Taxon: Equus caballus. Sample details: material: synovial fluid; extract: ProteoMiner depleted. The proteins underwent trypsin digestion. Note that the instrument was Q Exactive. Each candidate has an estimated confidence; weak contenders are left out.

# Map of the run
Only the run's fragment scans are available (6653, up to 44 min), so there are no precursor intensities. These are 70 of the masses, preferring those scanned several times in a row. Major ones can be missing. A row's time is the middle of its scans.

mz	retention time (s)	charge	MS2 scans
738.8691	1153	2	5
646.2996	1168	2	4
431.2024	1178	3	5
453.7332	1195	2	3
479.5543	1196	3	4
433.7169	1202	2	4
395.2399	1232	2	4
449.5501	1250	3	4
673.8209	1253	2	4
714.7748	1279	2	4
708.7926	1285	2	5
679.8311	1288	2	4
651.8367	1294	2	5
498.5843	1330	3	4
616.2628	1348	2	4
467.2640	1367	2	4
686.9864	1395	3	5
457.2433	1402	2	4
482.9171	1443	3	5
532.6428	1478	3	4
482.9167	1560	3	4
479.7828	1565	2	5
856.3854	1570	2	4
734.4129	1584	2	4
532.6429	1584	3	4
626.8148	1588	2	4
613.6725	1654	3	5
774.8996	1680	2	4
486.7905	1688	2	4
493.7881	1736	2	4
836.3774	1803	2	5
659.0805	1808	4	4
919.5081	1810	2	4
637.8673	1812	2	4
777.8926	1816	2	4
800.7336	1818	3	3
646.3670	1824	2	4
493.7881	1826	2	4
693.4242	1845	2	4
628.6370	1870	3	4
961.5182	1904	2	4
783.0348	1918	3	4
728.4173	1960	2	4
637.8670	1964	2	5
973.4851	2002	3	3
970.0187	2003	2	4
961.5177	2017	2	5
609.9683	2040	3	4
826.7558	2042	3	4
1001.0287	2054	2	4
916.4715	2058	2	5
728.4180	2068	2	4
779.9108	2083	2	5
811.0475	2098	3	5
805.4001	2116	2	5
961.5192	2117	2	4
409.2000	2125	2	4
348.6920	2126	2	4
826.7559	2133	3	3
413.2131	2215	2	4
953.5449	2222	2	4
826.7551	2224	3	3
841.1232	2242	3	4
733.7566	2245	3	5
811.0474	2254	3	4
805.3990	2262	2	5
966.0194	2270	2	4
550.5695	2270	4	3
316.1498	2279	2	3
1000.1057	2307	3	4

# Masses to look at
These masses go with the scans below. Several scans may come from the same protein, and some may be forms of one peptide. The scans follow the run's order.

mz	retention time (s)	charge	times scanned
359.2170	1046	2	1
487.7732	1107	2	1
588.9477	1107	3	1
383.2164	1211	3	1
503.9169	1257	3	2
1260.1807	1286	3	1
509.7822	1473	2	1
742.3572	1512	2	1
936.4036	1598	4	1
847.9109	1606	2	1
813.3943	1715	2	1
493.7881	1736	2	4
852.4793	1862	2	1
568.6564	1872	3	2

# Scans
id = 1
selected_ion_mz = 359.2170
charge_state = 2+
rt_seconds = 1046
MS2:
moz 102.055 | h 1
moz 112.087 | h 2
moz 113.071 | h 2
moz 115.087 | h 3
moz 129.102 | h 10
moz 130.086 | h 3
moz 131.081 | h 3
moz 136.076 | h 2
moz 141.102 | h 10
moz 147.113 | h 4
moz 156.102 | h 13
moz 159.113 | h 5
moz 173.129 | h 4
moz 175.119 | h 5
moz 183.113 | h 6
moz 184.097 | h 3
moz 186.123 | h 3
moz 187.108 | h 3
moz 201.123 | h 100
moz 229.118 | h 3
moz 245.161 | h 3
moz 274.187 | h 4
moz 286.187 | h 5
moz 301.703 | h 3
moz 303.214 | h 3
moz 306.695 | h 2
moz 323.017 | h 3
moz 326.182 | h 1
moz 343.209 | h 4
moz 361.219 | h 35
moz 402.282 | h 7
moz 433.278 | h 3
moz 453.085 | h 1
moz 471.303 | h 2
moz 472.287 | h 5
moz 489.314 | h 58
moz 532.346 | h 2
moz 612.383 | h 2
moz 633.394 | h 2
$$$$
Ions assigned: imm. R-17 at 112.09, int. VS-28 at 159.11, a2 at 173.13, y1 at 175.12, b2-18 at 183.11, int. VS at 187.11, b2 at 201.12, y2 at 274.19, y6-18(2+) at 306.70, y3-18 at 343.21, y3 at 361.22, y6-18 at 612.38
Suggested sequence: SLGVSVR - 90%
Protein: Ovo like zinc finger 2 (OVOL2, F7BX67)

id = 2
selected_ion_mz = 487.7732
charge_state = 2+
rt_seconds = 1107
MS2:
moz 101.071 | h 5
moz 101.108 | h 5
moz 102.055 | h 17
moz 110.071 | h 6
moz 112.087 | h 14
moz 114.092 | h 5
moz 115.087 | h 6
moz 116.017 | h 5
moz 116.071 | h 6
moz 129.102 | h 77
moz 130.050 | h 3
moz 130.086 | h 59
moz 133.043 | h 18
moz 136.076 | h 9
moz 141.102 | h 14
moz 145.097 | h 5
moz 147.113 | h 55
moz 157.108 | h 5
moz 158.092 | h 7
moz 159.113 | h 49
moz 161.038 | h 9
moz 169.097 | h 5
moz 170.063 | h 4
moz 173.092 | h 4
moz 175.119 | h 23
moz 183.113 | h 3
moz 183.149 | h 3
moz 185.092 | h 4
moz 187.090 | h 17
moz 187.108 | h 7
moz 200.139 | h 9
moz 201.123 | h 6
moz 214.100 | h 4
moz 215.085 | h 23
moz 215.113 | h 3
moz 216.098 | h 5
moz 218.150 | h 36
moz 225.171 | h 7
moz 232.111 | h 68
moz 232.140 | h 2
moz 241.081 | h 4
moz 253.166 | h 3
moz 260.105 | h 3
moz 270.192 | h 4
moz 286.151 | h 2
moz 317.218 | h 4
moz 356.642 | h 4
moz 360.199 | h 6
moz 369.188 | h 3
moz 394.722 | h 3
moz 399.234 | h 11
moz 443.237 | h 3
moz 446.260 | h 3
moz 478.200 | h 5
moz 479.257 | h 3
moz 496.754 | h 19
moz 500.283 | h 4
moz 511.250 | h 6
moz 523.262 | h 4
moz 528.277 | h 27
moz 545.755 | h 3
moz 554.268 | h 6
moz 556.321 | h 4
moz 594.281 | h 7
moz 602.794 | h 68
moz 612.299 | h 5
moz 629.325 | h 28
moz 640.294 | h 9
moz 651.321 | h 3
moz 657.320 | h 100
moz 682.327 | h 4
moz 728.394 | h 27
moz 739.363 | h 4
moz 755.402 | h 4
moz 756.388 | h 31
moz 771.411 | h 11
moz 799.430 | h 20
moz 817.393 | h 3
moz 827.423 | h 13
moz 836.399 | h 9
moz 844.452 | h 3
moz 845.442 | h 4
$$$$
Ions assigned: imm. K at 101.11, imm. E at 102.06, imm. R-17 at 112.09, y1-18 at 129.10, y1-17 at 130.09, y1 at 147.11, y2-18 at 200.14, y2-17 at 201.12, y2 at 218.15, b2-17 at 253.17, b2 at 270.19, y3 at 317.22, b3 at 399.23, y4 at 446.26, a4 at 500.28, b4-17 at 511.25, b4 at 528.28, a5 at 629.33, b5-17 at 640.29, b5 at 657.32, a6 at 728.39, b6-17 at 739.36, b6 at 756.39, a7 at 799.43, b7 at 827.42
Suggested sequence: RIEEEVAK selected as M+1 - 99%
Protein: Complement C5 (C5, A0A9L0RMF3)

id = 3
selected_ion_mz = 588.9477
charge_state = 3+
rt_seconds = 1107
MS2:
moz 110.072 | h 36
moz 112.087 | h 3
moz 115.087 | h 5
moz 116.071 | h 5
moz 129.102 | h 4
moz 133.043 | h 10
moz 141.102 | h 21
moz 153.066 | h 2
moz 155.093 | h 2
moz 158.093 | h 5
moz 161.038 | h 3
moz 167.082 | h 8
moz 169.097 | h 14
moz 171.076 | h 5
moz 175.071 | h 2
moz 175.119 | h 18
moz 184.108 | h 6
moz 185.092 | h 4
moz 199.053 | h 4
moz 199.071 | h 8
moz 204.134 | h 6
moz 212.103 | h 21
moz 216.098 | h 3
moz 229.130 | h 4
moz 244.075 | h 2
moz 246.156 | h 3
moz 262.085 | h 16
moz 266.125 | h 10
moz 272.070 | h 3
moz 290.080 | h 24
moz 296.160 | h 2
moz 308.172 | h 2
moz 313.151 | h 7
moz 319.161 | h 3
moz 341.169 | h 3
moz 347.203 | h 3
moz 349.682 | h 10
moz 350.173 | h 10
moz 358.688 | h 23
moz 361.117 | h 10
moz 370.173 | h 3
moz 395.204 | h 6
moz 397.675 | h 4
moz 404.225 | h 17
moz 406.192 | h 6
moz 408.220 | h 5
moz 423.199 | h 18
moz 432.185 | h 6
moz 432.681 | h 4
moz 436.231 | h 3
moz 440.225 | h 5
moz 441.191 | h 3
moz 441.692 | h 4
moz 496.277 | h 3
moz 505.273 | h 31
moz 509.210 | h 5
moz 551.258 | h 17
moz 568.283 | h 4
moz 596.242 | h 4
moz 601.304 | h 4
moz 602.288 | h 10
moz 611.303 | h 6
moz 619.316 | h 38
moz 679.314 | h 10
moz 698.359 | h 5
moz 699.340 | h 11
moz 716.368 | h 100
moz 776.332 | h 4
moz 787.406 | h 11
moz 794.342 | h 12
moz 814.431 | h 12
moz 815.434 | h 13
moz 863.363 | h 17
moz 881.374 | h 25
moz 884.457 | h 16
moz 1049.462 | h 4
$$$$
Ions assigned: imm. H at 110.07, imm. R-17 at 112.09, int. PA-28 at 141.10, y1-17 at 158.09, int. SP-18 at 167.08, int. PA at 169.10, y1 at 175.12, int. SP at 185.09, b4(2+) at 212.10, int. NT at 216.10, y2-17 at 229.13, y2 at 246.16, int. HQ at 266.13, int. GLH at 308.17, int. PNT at 313.15, y3 at 347.20, y7-18(2+) at 349.68, y7-17(2+) at 350.17, y7(2+) at 358.69, int. PNTG at 370.17, a4 at 395.20, b7(2+) at 397.68, y4 at 404.23, b4 at 423.20, b8-18(2+) at 432.19, b8-17(2+) at 432.68, int. GLHQ at 436.23, b8(2+) at 441.19, y5 at 505.27, int. HQQD at 509.21, b5 at 551.26, y6-18 at 601.30, y6-17 at 602.29, y6 at 619.32, b6 at 679.31, y7-18 at 698.36, y7-17 at 699.34, y7 at 716.37, b7-18 at 776.33, y8 at 787.41, b7 at 794.34, b8-18 at 863.36, b8 at 881.37, y9 at 884.46, b10 at 1049.46
Suggested sequence: DGLHQQDSPAPNTGTAR - 99%
Protein: Complement C5 (C5, A0A9L0RMF3)

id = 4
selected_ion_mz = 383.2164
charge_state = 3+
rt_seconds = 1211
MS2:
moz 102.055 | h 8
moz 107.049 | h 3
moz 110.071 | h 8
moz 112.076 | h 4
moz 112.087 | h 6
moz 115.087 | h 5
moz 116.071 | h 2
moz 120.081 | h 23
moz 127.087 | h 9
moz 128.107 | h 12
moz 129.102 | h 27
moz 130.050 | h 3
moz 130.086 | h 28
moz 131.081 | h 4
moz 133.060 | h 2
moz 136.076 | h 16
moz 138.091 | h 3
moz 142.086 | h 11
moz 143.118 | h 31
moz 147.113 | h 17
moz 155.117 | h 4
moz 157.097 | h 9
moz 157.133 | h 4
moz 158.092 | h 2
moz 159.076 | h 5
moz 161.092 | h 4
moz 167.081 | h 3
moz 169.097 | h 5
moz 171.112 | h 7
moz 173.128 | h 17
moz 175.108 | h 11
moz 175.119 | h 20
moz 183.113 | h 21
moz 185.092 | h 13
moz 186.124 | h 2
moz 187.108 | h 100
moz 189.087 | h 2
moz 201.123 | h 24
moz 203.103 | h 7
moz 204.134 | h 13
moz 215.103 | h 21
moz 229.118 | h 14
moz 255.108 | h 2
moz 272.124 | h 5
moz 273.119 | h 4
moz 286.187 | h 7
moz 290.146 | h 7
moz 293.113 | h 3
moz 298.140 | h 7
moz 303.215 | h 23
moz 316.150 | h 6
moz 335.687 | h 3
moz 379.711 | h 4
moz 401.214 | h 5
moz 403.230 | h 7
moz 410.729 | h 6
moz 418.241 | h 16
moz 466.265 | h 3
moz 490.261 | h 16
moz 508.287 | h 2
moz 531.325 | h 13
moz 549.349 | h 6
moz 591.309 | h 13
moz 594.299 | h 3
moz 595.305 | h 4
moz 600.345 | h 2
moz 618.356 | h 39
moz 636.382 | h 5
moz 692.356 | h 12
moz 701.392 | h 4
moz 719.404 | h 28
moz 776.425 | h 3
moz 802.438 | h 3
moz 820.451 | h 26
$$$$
Ions assigned: imm. R-17 at 112.09, y1-18 at 129.10, y1-17 at 130.09, y1 at 147.11, a2 at 201.12, b2 at 229.12, y2-17 at 286.19, int. DVT-18 at 298.14, y2 at 303.22, int. DVT at 316.15, y3-17 at 401.21, y7(2+) at 410.73, y3 at 418.24, y4 at 531.33, y5-18 at 600.35, y5 at 618.36, y6-18 at 701.39, y6 at 719.40, y7-18 at 802.44, y7 at 820.45
Suggested sequence: LDVTTSIDRK - 99%
Protein: Apolipoprotein B (APOB, A0A3Q2HRX3)

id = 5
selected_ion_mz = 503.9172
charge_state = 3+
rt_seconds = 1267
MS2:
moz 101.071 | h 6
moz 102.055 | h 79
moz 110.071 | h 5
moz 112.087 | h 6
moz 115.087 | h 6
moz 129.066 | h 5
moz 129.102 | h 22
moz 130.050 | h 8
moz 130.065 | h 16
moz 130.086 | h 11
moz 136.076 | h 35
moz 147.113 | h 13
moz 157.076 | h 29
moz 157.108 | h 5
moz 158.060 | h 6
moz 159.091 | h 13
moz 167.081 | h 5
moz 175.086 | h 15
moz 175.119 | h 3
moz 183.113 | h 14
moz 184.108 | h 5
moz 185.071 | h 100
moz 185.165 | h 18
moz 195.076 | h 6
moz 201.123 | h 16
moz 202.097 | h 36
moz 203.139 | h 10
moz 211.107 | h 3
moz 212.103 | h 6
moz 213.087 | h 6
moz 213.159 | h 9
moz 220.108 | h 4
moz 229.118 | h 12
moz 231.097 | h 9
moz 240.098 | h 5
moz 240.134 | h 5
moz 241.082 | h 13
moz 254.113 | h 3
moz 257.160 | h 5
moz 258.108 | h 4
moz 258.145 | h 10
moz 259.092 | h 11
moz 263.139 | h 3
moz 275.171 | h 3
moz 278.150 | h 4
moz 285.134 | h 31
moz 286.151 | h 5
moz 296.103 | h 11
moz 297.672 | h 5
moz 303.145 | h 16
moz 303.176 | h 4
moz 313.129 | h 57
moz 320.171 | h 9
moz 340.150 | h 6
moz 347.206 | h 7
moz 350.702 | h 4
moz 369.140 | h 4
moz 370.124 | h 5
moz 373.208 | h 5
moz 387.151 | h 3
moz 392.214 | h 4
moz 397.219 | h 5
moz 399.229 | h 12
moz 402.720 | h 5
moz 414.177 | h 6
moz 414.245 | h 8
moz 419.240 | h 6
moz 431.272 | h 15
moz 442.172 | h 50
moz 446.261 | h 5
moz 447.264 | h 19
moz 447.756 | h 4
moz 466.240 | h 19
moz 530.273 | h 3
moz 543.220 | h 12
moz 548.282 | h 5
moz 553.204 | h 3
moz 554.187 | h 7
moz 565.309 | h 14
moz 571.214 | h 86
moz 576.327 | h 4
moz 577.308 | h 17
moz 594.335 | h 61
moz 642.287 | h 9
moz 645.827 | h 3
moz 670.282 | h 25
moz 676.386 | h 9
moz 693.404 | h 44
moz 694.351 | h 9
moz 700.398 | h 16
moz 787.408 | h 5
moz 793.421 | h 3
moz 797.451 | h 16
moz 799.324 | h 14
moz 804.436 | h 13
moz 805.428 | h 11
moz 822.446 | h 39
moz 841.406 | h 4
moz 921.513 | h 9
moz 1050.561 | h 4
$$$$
Ions assigned: a1 at 101.07, imm. E at 102.06, imm. R-17 at 112.09, y1-18 at 129.10, y1-17 at 130.09, imm. Y at 136.08, y1 at 147.11, imm. W at 159.09, int. EV-28 at 201.12, int. EV-18 at 211.11, int. EV at 229.12, int. EE-28 at 231.10, int. EE-18 at 241.08, y2-18 at 257.16, y2-17 at 258.15, int. EE at 259.09, int. VY at 263.14, y2 at 275.17, y4(2+) at 297.67, a2 at 303.15, b2-18 at 313.13, int. YR at 320.17, y5(2+) at 347.21, y6-18(2+) at 402.72, y3-17 at 414.25, int. VYR at 419.24, y3 at 431.27, b3-18 at 442.17, int. EVYR at 548.28, b4-18 at 571.21, y4-18 at 576.33, y4-17 at 577.31, y4 at 594.34, b5-18 at 670.28, y5 at 693.40, b6-18 at 799.32, y6-18 at 804.44, y6 at 822.45, y7 at 921.51, y8 at 1050.56
Suggested sequence: QW[+15.9949]EEVEVYRQK - 75% or something unlisted - 25%

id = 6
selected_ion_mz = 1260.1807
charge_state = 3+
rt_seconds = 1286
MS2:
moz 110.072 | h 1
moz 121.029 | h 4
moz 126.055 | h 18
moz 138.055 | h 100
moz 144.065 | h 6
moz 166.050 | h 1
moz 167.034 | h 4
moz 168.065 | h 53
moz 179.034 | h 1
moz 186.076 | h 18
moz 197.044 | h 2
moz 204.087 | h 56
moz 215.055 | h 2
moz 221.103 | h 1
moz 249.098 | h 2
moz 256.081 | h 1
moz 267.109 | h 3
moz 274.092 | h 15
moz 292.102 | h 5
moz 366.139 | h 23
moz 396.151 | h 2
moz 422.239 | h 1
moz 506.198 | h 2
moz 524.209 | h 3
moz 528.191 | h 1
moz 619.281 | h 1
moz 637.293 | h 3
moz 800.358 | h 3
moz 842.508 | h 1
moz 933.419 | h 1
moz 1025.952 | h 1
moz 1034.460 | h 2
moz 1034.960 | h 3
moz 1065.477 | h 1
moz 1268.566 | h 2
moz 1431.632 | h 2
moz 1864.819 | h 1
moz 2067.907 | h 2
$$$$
Ions assigned: imm. H at 110.07, oxonium HexNAc fragment at 138.06, oxonium HexNAc fragment at 144.07, oxonium HexNAc-2H2O at 168.07, oxonium HexNAc-H2O at 186.08, oxonium HexNAc at 204.09, b2-18 at 249.10, b2 at 267.11, oxonium NeuAc-H2O at 274.09, oxonium NeuAc at 292.10, oxonium HexHexNAc at 366.14, b3 at 396.15, y3 at 422.24, b5-18 at 506.20, b5 at 524.21, oxonium Hex2HexNAc at 528.19, b6-18 at 619.28, b6 at 637.29, b7 at 800.36, Y1(2+) at 1034.46, Y1(2+)+i at 1034.96, y9 at 1065.48, Y0 at 1864.82, Y1 at 2067.91
Suggested sequence: EHEGAIYPDN[+1913.6770]TTDFQK - 90%
Protein: Ceruloplasmin (CP, F6PQ46)

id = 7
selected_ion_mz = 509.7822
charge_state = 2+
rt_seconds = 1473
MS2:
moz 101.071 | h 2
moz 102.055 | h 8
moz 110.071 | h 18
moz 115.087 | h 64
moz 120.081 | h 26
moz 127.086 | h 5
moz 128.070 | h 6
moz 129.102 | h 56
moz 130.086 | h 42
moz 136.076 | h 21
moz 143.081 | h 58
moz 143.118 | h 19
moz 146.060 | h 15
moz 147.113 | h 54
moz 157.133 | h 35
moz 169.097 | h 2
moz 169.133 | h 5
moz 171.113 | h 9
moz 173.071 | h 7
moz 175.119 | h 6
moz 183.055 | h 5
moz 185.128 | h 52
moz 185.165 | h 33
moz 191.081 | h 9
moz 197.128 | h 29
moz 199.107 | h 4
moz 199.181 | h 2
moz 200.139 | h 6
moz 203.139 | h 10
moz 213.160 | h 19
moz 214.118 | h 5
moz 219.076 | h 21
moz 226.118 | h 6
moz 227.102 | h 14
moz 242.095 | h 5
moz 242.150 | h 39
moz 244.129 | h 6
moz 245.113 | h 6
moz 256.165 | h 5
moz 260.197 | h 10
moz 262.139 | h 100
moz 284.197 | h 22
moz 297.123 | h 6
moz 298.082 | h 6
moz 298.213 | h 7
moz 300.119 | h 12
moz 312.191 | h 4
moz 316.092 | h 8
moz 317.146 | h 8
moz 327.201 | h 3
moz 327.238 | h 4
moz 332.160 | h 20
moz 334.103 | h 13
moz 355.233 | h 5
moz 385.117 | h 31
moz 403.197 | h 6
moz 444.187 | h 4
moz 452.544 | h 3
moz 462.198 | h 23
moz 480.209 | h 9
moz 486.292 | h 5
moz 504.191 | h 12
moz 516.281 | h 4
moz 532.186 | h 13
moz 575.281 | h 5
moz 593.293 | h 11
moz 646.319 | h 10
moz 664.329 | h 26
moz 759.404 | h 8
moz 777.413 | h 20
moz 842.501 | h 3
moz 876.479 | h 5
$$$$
Ions assigned: a2 at 115.09, y1-18 at 129.10, y1-17 at 130.09, b2 at 143.08, int. AV-28 at 143.12, y1 at 147.11, int. LA-28 at 157.13, int. AV at 171.11, int. LA at 185.13, int. VL-28 at 185.17, int. VL at 213.16, b3 at 242.15, y2-18 at 244.13, y2-17 at 245.11, y2 at 262.14, int. AVL at 284.20, int. LAL at 298.21, a4 at 327.24, int. LW[+31.9898] at 332.16, int. W[+31.9898]D at 334.10, b4 at 355.23, int. ALW[+31.9898] at 403.20, y3-18 at 462.20, y3 at 480.21, int. LALW[+31.9898] at 516.28, y4-18 at 575.28, y4 at 593.29, y5-18 at 646.32, y5 at 664.33, y6-18 at 759.40, y6 at 777.41, y7 at 876.48
Suggested sequence: AAVLALW[+31.9898]DK - 90%
Protein: Hemoglobin subunit beta (HBB, P02062) (or a close relative)

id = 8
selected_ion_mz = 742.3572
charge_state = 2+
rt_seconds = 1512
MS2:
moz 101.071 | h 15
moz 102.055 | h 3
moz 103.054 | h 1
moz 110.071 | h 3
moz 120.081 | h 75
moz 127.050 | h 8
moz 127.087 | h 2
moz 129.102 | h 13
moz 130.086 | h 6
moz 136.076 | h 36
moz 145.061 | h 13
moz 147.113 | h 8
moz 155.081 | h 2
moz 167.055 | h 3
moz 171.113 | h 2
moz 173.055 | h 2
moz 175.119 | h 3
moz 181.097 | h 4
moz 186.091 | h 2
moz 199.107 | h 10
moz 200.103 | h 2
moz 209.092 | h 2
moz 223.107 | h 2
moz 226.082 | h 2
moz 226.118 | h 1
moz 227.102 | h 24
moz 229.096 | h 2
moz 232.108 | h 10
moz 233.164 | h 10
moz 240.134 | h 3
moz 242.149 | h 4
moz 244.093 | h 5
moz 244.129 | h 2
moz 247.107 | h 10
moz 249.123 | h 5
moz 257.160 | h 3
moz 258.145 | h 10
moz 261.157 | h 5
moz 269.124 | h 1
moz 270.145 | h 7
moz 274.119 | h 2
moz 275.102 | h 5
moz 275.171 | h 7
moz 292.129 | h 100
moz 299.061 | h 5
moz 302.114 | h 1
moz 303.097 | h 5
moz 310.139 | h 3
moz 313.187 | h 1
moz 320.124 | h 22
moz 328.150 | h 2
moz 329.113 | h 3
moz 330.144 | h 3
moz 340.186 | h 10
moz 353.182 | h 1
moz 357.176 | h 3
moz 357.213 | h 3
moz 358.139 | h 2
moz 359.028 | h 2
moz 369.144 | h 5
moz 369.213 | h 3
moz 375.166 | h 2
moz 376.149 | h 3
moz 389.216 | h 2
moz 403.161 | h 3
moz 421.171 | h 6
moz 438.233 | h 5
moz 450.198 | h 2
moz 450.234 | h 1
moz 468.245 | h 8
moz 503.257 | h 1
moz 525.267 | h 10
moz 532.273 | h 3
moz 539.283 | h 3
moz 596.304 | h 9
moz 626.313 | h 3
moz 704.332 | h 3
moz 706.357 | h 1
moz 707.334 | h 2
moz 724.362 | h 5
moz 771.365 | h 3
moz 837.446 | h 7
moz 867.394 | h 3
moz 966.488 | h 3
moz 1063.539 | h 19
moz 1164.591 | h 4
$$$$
Ions assigned: imm. Q at 101.07, imm. E at 102.06, imm. F at 120.08, y1-18 at 129.10, y1-17 at 130.09, imm. Y at 136.08, a1 at 145.06, y1 at 147.11, int. TP-28 at 171.11, b1 at 173.06, int. TP-18 at 181.10, int. TP at 199.11, int. QA at 200.10, int. PE-18 at 209.09, int. PE at 227.10, int. LQ at 242.15, int. FT at 249.12, y2-18 at 257.16, y2-17 at 258.15, y2 at 275.17, a2 at 292.13, b2-18 at 302.11, int. TPE-18 at 310.14, int. LQA at 313.19, b2 at 320.12, int. TPE at 328.15, int. PEL at 340.19, b3-18 at 403.16, b3 at 421.17, y3 at 438.23, int. QASY at 450.20, int. PELQ at 468.25, y4 at 525.27, y9(2+) at 532.27, int. PELQA at 539.28, y5 at 596.30, int. PELQAS at 626.31, y6-18 at 706.36, y6-17 at 707.33, y6 at 724.36, y7 at 837.45, y8 at 966.49, y9 at 1063.54, y10 at 1164.59
Suggested sequence: [+57.0215]-DFTPELQASYQK - 75% or D[+57.0215]FTPELQASYQK - 15%
The site of the modification is ambiguous.
Protein: Hemoglobin subunit beta (HBB, P02062) (or a close relative)

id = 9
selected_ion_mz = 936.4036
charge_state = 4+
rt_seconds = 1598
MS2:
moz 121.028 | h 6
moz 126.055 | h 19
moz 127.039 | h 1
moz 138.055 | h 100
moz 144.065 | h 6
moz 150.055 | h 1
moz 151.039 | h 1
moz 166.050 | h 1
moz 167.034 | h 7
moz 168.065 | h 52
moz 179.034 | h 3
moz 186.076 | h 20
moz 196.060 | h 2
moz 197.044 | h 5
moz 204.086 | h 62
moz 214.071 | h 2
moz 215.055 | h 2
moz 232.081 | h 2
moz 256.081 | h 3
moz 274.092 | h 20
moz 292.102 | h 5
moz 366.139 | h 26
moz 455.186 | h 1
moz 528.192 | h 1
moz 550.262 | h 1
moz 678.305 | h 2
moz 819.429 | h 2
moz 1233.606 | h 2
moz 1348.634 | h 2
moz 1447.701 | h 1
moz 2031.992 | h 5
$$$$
Ions assigned: no assignments
Suggested sequence: no confident match

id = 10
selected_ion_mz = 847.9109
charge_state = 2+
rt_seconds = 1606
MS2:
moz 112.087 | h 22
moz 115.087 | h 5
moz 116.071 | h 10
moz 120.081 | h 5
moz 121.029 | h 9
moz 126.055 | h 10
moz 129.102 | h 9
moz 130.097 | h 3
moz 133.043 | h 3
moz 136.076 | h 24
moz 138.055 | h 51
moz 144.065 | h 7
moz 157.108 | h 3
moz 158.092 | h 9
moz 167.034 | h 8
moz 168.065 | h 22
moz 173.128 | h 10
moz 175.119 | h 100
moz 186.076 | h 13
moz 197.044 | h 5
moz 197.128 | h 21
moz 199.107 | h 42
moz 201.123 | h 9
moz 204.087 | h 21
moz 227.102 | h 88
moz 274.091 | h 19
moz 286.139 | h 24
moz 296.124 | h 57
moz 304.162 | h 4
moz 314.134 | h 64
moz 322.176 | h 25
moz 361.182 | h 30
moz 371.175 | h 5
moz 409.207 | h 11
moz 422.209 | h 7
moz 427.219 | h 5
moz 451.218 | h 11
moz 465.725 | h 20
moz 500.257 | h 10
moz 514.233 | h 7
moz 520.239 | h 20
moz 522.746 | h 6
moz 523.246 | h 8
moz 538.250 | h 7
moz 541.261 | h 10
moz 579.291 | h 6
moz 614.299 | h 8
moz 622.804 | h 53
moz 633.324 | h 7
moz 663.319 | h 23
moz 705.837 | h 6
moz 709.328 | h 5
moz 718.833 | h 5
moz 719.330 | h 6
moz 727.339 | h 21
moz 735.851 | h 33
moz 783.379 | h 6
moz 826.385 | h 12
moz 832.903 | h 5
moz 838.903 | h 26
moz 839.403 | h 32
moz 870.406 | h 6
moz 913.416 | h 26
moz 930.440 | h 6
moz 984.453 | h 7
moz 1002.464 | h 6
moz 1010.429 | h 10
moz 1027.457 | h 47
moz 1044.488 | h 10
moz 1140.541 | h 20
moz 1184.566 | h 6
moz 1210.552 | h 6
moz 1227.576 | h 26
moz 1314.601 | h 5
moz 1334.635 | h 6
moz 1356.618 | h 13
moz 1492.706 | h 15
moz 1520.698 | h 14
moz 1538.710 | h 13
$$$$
Ions assigned: imm. R-17 at 112.09, imm. Y at 136.08, y1-18 at 157.11, y1-17 at 158.09, int. SL-28 at 173.13, y1 at 175.12, a2 at 197.13, int. PE-28 at 199.11, int. SL at 201.12, int. PE at 227.10, int. PES-18 at 296.12, y2 at 304.16, int. PES at 314.13, b3 at 322.18, y3 at 361.18, int. LPES at 427.22, b4 at 451.22, y7(2+) at 465.73, y4-17 at 500.26, y8-17(2+) at 514.23, b5-18 at 520.24, y8(2+) at 522.75, y8(2+)+i at 523.25, b5 at 538.25, int. PESLN at 541.26, y9(2+) at 579.29, y10(2+) at 622.80, b6-18 at 633.32, y5-17 at 663.32, y12-17(2+) at 727.34, y12(2+) at 735.85, y6-17 at 826.39, precursor-18(2+) at 838.90, precursor-17(2+) at 839.40, y7-17 at 913.42, y7 at 930.44, y8-17 at 1027.46, y8 at 1044.49, y9-17 at 1140.54, y10-17 at 1227.58, b11 at 1334.64, y11-17 at 1356.62, a13 at 1492.71, b13 at 1520.70
Suggested sequence: [-17.0265]-QLPESLNSYYRGER - 99%
Protein: Ceruloplasmin (CP, F6PQ46)

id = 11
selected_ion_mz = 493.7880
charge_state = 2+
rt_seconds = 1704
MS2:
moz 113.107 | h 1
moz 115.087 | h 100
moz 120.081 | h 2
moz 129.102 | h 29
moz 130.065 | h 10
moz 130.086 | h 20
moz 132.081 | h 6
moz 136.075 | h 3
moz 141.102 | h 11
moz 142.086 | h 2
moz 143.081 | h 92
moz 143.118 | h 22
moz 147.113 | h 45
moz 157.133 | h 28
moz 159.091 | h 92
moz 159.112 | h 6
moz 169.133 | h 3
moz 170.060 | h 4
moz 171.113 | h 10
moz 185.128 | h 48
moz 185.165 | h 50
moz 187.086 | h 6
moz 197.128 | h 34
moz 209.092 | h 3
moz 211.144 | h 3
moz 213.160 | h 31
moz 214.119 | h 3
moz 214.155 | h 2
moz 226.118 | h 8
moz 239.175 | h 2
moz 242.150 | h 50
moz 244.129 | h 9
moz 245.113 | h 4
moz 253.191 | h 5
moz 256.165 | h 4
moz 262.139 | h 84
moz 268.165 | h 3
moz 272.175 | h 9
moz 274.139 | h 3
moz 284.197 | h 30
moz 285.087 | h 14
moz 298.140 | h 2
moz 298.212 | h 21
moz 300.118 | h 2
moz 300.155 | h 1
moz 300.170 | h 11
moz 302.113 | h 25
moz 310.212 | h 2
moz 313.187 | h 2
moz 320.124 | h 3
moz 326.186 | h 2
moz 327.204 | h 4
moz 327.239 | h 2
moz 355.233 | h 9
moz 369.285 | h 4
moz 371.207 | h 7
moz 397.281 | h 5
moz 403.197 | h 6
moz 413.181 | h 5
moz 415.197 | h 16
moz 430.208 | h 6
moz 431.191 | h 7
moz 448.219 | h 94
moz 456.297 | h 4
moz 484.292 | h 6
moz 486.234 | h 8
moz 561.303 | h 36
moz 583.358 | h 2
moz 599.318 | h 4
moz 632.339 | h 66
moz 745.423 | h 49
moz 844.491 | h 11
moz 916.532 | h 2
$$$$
Compared with scan 7, the neutral mass is about 31.99 Da lighter. The peaks in common include scan 7's b2, b3, b4, y1 and y2. Shifted by that mass: scan 7's y3 to 448.22, y4 to 561.30, y5 to 632.34, y6 to 745.42, y7 to 844.49.
Ions assigned: a2 at 115.09, y1-18 at 129.10, y1-17 at 130.09, b2 at 143.08, int. AV-28 at 143.12, y1 at 147.11, int. LA-28 at 157.13, imm. W at 159.09, int. AV at 171.11, int. LA at 185.13, int. VL-28 at 185.17, int. VL at 213.16, a3 at 214.16, b3 at 242.15, y2-18 at 244.13, y2-17 at 245.11, y2 at 262.14, int. LW-28 at 272.18, int. AVL at 284.20, int. LAL at 298.21, int. LW at 300.17, int. WD at 302.11, a4 at 327.24, b4 at 355.23, int. ALW at 371.21, int. VLAL at 397.28, int. LWD at 415.20, y3-18 at 430.21, y3-17 at 431.19, y3 at 448.22, int. LALW at 484.29, int. ALWD at 486.23, y4 at 561.30, y5 at 632.34, y6 at 745.42, y7 at 844.49
Suggested sequence: AAVLALWDK - 99%
Protein: Hemoglobin subunit beta (HBB, P02062) (or a close relative)

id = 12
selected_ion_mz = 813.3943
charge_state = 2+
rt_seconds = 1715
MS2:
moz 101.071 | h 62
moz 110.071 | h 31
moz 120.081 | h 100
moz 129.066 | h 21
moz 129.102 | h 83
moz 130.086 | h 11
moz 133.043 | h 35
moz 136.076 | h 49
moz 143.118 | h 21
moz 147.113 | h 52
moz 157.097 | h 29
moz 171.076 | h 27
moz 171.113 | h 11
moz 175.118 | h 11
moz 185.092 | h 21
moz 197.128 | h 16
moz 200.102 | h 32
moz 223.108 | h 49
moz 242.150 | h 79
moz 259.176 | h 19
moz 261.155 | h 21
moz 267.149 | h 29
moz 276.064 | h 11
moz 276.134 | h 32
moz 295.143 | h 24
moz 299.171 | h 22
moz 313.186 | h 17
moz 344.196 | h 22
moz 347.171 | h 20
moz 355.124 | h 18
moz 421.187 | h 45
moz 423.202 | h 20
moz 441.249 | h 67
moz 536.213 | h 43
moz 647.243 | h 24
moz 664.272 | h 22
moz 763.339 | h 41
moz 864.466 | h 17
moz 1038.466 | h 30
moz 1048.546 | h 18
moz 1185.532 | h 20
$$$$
Ions assigned: a2 at 101.07, imm. F at 120.08, b2 at 129.07, y1-18 at 129.10, y1-17 at 130.09, imm. C(cam) at 133.04, int. GL-28 at 143.12, y1 at 147.11, int. GL at 171.11, int. QA at 200.10, b3 at 242.15, y2 at 261.16, int. FF-28 at 267.15, int. DC[+57.0215] at 276.06, int. FQ at 276.13, int. FF at 295.14, int. GLQ at 299.17, int. LQA at 313.19, int. QAF at 347.17, y3 at 421.19, int. FFQ at 423.20, b5 at 441.25, y4 at 536.21, y5-17 at 647.24, y5 at 664.27, y6 at 763.34, y8 at 1038.47, y9 at 1185.53
Suggested sequence: AGLQAFFQVQDC[+57.0215]NK - 98%
Protein: Ceruloplasmin (CP, F6PQ46)

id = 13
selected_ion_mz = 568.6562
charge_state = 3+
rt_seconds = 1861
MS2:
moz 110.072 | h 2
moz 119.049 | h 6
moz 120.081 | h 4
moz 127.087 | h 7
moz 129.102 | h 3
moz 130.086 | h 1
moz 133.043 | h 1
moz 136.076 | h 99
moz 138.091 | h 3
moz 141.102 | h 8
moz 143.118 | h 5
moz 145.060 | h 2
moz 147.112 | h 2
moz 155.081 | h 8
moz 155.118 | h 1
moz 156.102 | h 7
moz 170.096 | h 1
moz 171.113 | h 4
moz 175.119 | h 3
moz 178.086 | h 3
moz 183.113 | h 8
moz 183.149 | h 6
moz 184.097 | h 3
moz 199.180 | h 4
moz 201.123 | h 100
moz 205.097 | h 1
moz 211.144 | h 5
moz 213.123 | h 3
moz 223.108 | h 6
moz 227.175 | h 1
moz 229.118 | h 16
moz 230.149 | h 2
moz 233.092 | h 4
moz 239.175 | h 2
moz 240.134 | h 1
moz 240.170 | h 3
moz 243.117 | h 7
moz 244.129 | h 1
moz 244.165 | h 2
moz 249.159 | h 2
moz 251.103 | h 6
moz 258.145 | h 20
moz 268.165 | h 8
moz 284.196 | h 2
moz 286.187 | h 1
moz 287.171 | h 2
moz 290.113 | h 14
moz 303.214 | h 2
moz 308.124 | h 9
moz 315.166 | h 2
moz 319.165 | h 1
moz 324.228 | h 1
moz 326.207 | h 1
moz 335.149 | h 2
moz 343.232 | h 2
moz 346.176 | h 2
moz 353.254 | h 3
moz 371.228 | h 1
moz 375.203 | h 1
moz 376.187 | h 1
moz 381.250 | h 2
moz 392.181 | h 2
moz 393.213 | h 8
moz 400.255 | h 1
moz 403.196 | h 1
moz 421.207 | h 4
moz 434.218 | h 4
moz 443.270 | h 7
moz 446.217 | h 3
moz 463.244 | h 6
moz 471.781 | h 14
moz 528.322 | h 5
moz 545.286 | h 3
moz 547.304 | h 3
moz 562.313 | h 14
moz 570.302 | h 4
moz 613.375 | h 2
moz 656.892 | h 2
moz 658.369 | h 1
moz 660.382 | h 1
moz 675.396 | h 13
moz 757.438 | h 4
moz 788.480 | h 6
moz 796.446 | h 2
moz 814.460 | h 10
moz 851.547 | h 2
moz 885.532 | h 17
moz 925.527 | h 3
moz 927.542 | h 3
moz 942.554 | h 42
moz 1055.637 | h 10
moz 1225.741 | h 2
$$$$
Ions assigned: int. GP-28 at 127.09, y1-18 at 129.10, y1-17 at 130.09, imm. C(cam) at 133.04, imm. Y at 136.08, int. GL-28 at 143.12, int. SG at 145.06, y1 at 147.11, int. GP at 155.08, int. GL at 171.11, int. PL-28 at 183.15, int. LI-28 at 199.18, a2 at 201.12, int. PL at 211.14, int. YS-28 at 223.11, int. LI at 227.18, b2 at 229.12, int. YS-18 at 233.09, int. SGL-18 at 240.13, int. YS at 251.10, int. SGL at 258.15, int. IGP at 268.17, int. GLI at 284.20, y2-17 at 286.19, int. YSG-18 at 290.11, y2 at 303.21, int. YSG at 308.12, int. PLI at 324.23, int. SGLI at 371.23, int. LIGP at 381.25, b3 at 392.18, int. LYSG at 421.21, y7(2+) at 443.27, y3-17 at 446.22, y3 at 463.24, y8(2+) at 471.78, y9(2+) at 528.32, y4-17 at 545.29, y4 at 562.31, y11(2+) at 613.38, y12(2+) at 656.89, y5-17 at 658.37, y5 at 675.40, y6 at 788.48, y7 at 885.53, y8-17 at 925.53, y8 at 942.55, y9 at 1055.64, y11 at 1225.74
Suggested sequence: DLYSGLIGPLIVC[+57.0215]RK - 99%
Protein: Ceruloplasmin (CP, F6PQ46)

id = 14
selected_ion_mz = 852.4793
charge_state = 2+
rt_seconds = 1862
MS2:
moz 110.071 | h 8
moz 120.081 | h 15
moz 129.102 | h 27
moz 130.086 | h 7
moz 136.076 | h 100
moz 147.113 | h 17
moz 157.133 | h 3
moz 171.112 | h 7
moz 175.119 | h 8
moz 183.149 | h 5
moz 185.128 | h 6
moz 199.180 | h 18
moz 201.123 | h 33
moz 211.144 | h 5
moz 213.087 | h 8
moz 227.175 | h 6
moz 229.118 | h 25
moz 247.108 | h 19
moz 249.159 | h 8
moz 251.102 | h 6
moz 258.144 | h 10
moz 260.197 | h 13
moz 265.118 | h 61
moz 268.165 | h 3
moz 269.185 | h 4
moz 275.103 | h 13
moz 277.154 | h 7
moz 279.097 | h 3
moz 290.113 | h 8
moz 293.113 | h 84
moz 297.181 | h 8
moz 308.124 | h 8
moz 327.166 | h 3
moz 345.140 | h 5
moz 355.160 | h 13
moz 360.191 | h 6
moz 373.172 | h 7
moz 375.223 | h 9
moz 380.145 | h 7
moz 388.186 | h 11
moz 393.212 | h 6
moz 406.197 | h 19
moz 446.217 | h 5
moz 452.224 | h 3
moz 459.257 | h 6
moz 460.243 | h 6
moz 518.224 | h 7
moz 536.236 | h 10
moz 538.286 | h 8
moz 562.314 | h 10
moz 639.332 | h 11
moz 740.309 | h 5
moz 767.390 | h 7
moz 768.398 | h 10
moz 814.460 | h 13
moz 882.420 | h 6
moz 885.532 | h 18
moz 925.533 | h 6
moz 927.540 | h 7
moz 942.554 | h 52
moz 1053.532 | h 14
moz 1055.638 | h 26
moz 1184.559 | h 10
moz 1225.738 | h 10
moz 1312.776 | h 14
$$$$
The same neutral mass as scan 13, at another charge and at about the same time. The peaks in common include scan 13's b2, y1, y4, y7, y8, y9 and y11.
Ions assigned: y1-18 at 129.10, y1-17 at 130.09, imm. Y at 136.08, y1 at 147.11, a2 at 201.12, b2 at 229.12, int. SGL at 258.14, int. IGP at 268.17, int. YSG-18 at 290.11, int. YSG at 308.12, y3-17 at 446.22, b5-18 at 518.22, b5 at 536.24, y4 at 562.31, y7 at 885.53, y8-17 at 925.53, y8 at 942.55, y9 at 1055.64, y11 at 1225.74, y12 at 1312.78
Suggested sequence: DLYSGLIGPLIVC[+57.0215]RK - 99%
Protein: Ceruloplasmin (CP, F6PQ46)
Likely also present: EYLIMGLDGATYDLK, 2+, precursor 851.42. Ions: y2 at 260.20, b2 at 293.11, y3 at 375.22, b3 at 406.20, y4 at 538.29, y5 at 639.33, y7 at 767.39, y8 at 882.42

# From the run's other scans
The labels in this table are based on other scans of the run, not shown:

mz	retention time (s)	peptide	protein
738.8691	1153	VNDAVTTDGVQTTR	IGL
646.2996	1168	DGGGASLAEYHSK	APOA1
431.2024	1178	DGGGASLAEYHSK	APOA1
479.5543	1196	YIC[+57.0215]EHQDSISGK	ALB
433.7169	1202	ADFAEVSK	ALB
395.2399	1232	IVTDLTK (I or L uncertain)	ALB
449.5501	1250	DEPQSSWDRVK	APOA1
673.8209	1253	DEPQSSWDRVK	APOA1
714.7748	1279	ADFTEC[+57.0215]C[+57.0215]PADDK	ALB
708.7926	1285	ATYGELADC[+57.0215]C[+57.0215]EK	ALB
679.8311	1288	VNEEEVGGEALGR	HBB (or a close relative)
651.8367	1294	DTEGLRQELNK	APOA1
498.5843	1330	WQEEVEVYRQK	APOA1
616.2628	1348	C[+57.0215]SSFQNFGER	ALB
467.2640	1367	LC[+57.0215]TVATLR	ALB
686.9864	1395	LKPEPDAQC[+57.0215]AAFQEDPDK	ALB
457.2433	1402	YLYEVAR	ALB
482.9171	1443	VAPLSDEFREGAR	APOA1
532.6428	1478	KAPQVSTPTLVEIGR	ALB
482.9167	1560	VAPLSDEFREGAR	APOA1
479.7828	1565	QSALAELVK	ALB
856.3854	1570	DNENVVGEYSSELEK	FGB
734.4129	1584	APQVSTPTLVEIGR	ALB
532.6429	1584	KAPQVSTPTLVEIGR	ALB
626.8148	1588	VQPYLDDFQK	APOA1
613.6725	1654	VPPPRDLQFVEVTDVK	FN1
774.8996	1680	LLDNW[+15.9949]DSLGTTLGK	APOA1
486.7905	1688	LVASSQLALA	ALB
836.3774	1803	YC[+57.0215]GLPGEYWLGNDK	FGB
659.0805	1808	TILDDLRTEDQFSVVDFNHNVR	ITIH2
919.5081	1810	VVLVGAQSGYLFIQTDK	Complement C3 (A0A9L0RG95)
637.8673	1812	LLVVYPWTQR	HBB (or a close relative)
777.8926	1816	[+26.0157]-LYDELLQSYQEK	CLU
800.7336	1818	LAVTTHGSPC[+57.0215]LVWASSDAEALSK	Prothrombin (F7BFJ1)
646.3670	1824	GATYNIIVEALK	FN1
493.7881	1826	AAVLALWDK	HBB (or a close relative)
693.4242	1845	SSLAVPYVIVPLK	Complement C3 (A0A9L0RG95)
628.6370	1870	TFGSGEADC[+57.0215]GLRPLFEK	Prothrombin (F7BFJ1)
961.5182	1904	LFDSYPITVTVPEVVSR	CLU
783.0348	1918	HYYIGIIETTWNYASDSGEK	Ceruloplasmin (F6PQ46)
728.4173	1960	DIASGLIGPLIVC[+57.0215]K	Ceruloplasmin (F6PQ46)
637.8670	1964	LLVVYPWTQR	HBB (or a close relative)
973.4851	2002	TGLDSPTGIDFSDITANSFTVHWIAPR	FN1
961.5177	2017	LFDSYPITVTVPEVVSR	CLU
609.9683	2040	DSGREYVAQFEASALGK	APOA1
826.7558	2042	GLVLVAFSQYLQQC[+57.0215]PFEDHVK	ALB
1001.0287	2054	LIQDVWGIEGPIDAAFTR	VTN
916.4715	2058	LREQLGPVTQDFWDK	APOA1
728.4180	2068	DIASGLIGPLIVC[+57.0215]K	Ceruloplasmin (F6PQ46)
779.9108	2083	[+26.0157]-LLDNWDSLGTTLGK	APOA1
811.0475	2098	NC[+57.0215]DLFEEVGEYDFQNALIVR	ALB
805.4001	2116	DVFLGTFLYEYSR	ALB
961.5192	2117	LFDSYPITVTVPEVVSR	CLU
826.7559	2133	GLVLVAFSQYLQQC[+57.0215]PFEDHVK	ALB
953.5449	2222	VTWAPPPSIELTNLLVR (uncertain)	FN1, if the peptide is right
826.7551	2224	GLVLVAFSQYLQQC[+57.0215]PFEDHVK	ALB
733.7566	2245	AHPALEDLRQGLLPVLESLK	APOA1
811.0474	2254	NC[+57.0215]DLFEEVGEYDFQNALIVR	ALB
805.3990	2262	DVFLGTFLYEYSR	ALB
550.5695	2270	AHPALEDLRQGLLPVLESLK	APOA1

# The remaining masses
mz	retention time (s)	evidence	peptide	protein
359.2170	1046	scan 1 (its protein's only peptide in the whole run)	SLGVSVR	OVOL2 (rests on one peptide)
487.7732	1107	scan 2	RIEEEVAK selected as M+1	Complement C5 (A0A9L0RMF3)
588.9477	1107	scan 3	DGLHQQDSPAPNTGTAR	Complement C5 (A0A9L0RMF3)
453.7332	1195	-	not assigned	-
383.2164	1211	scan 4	LDVTTSIDRK	APOB
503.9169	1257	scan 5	QW[+15.9949]EEVEVYRQK (uncertain)	-
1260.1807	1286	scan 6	EHEGAIYPDN[+1913.6770]TTDFQK	Ceruloplasmin (F6PQ46)
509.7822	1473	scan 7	AAVLALW[+31.9898]DK	HBB (or a close relative)
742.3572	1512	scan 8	[+57.0215]-DFTPELQASYQK (site uncertain)	HBB (or a close relative)
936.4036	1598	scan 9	not assigned	-
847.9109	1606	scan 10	[-17.0265]-QLPESLNSYYRGER	Ceruloplasmin (F6PQ46)
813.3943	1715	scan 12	AGLQAFFQVQDC[+57.0215]NK	Ceruloplasmin (F6PQ46)
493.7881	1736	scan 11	AAVLALWDK	HBB (or a close relative)
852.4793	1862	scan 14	DLYSGLIGPLIVC[+57.0215]RK	Ceruloplasmin (F6PQ46)
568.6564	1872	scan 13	DLYSGLIGPLIVC[+57.0215]RK	Ceruloplasmin (F6PQ46)
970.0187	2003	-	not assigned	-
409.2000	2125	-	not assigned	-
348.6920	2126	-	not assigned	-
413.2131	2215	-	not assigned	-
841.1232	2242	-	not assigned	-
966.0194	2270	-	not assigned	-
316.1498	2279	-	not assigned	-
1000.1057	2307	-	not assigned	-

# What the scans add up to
- Scans 2 and 3: 2 peptides of Complement C5 (C5, A0A9L0RMF3). These scans cover residues 682-689 and 1230-1246 of its 1679 residues.
- Scans 6, 10, 12, 13 and 14: 4 peptides of Ceruloplasmin (CP, F6PQ46). These scans cover residues 128-143, 345-358, 719-732 and 886-900 of its 1066 residues.
- Scans 7, 8 and 11: 2 peptides of Hemoglobin subunit beta (HBB, P02062). These scans cover residues 9-17 and 121-132 of its 146 residues.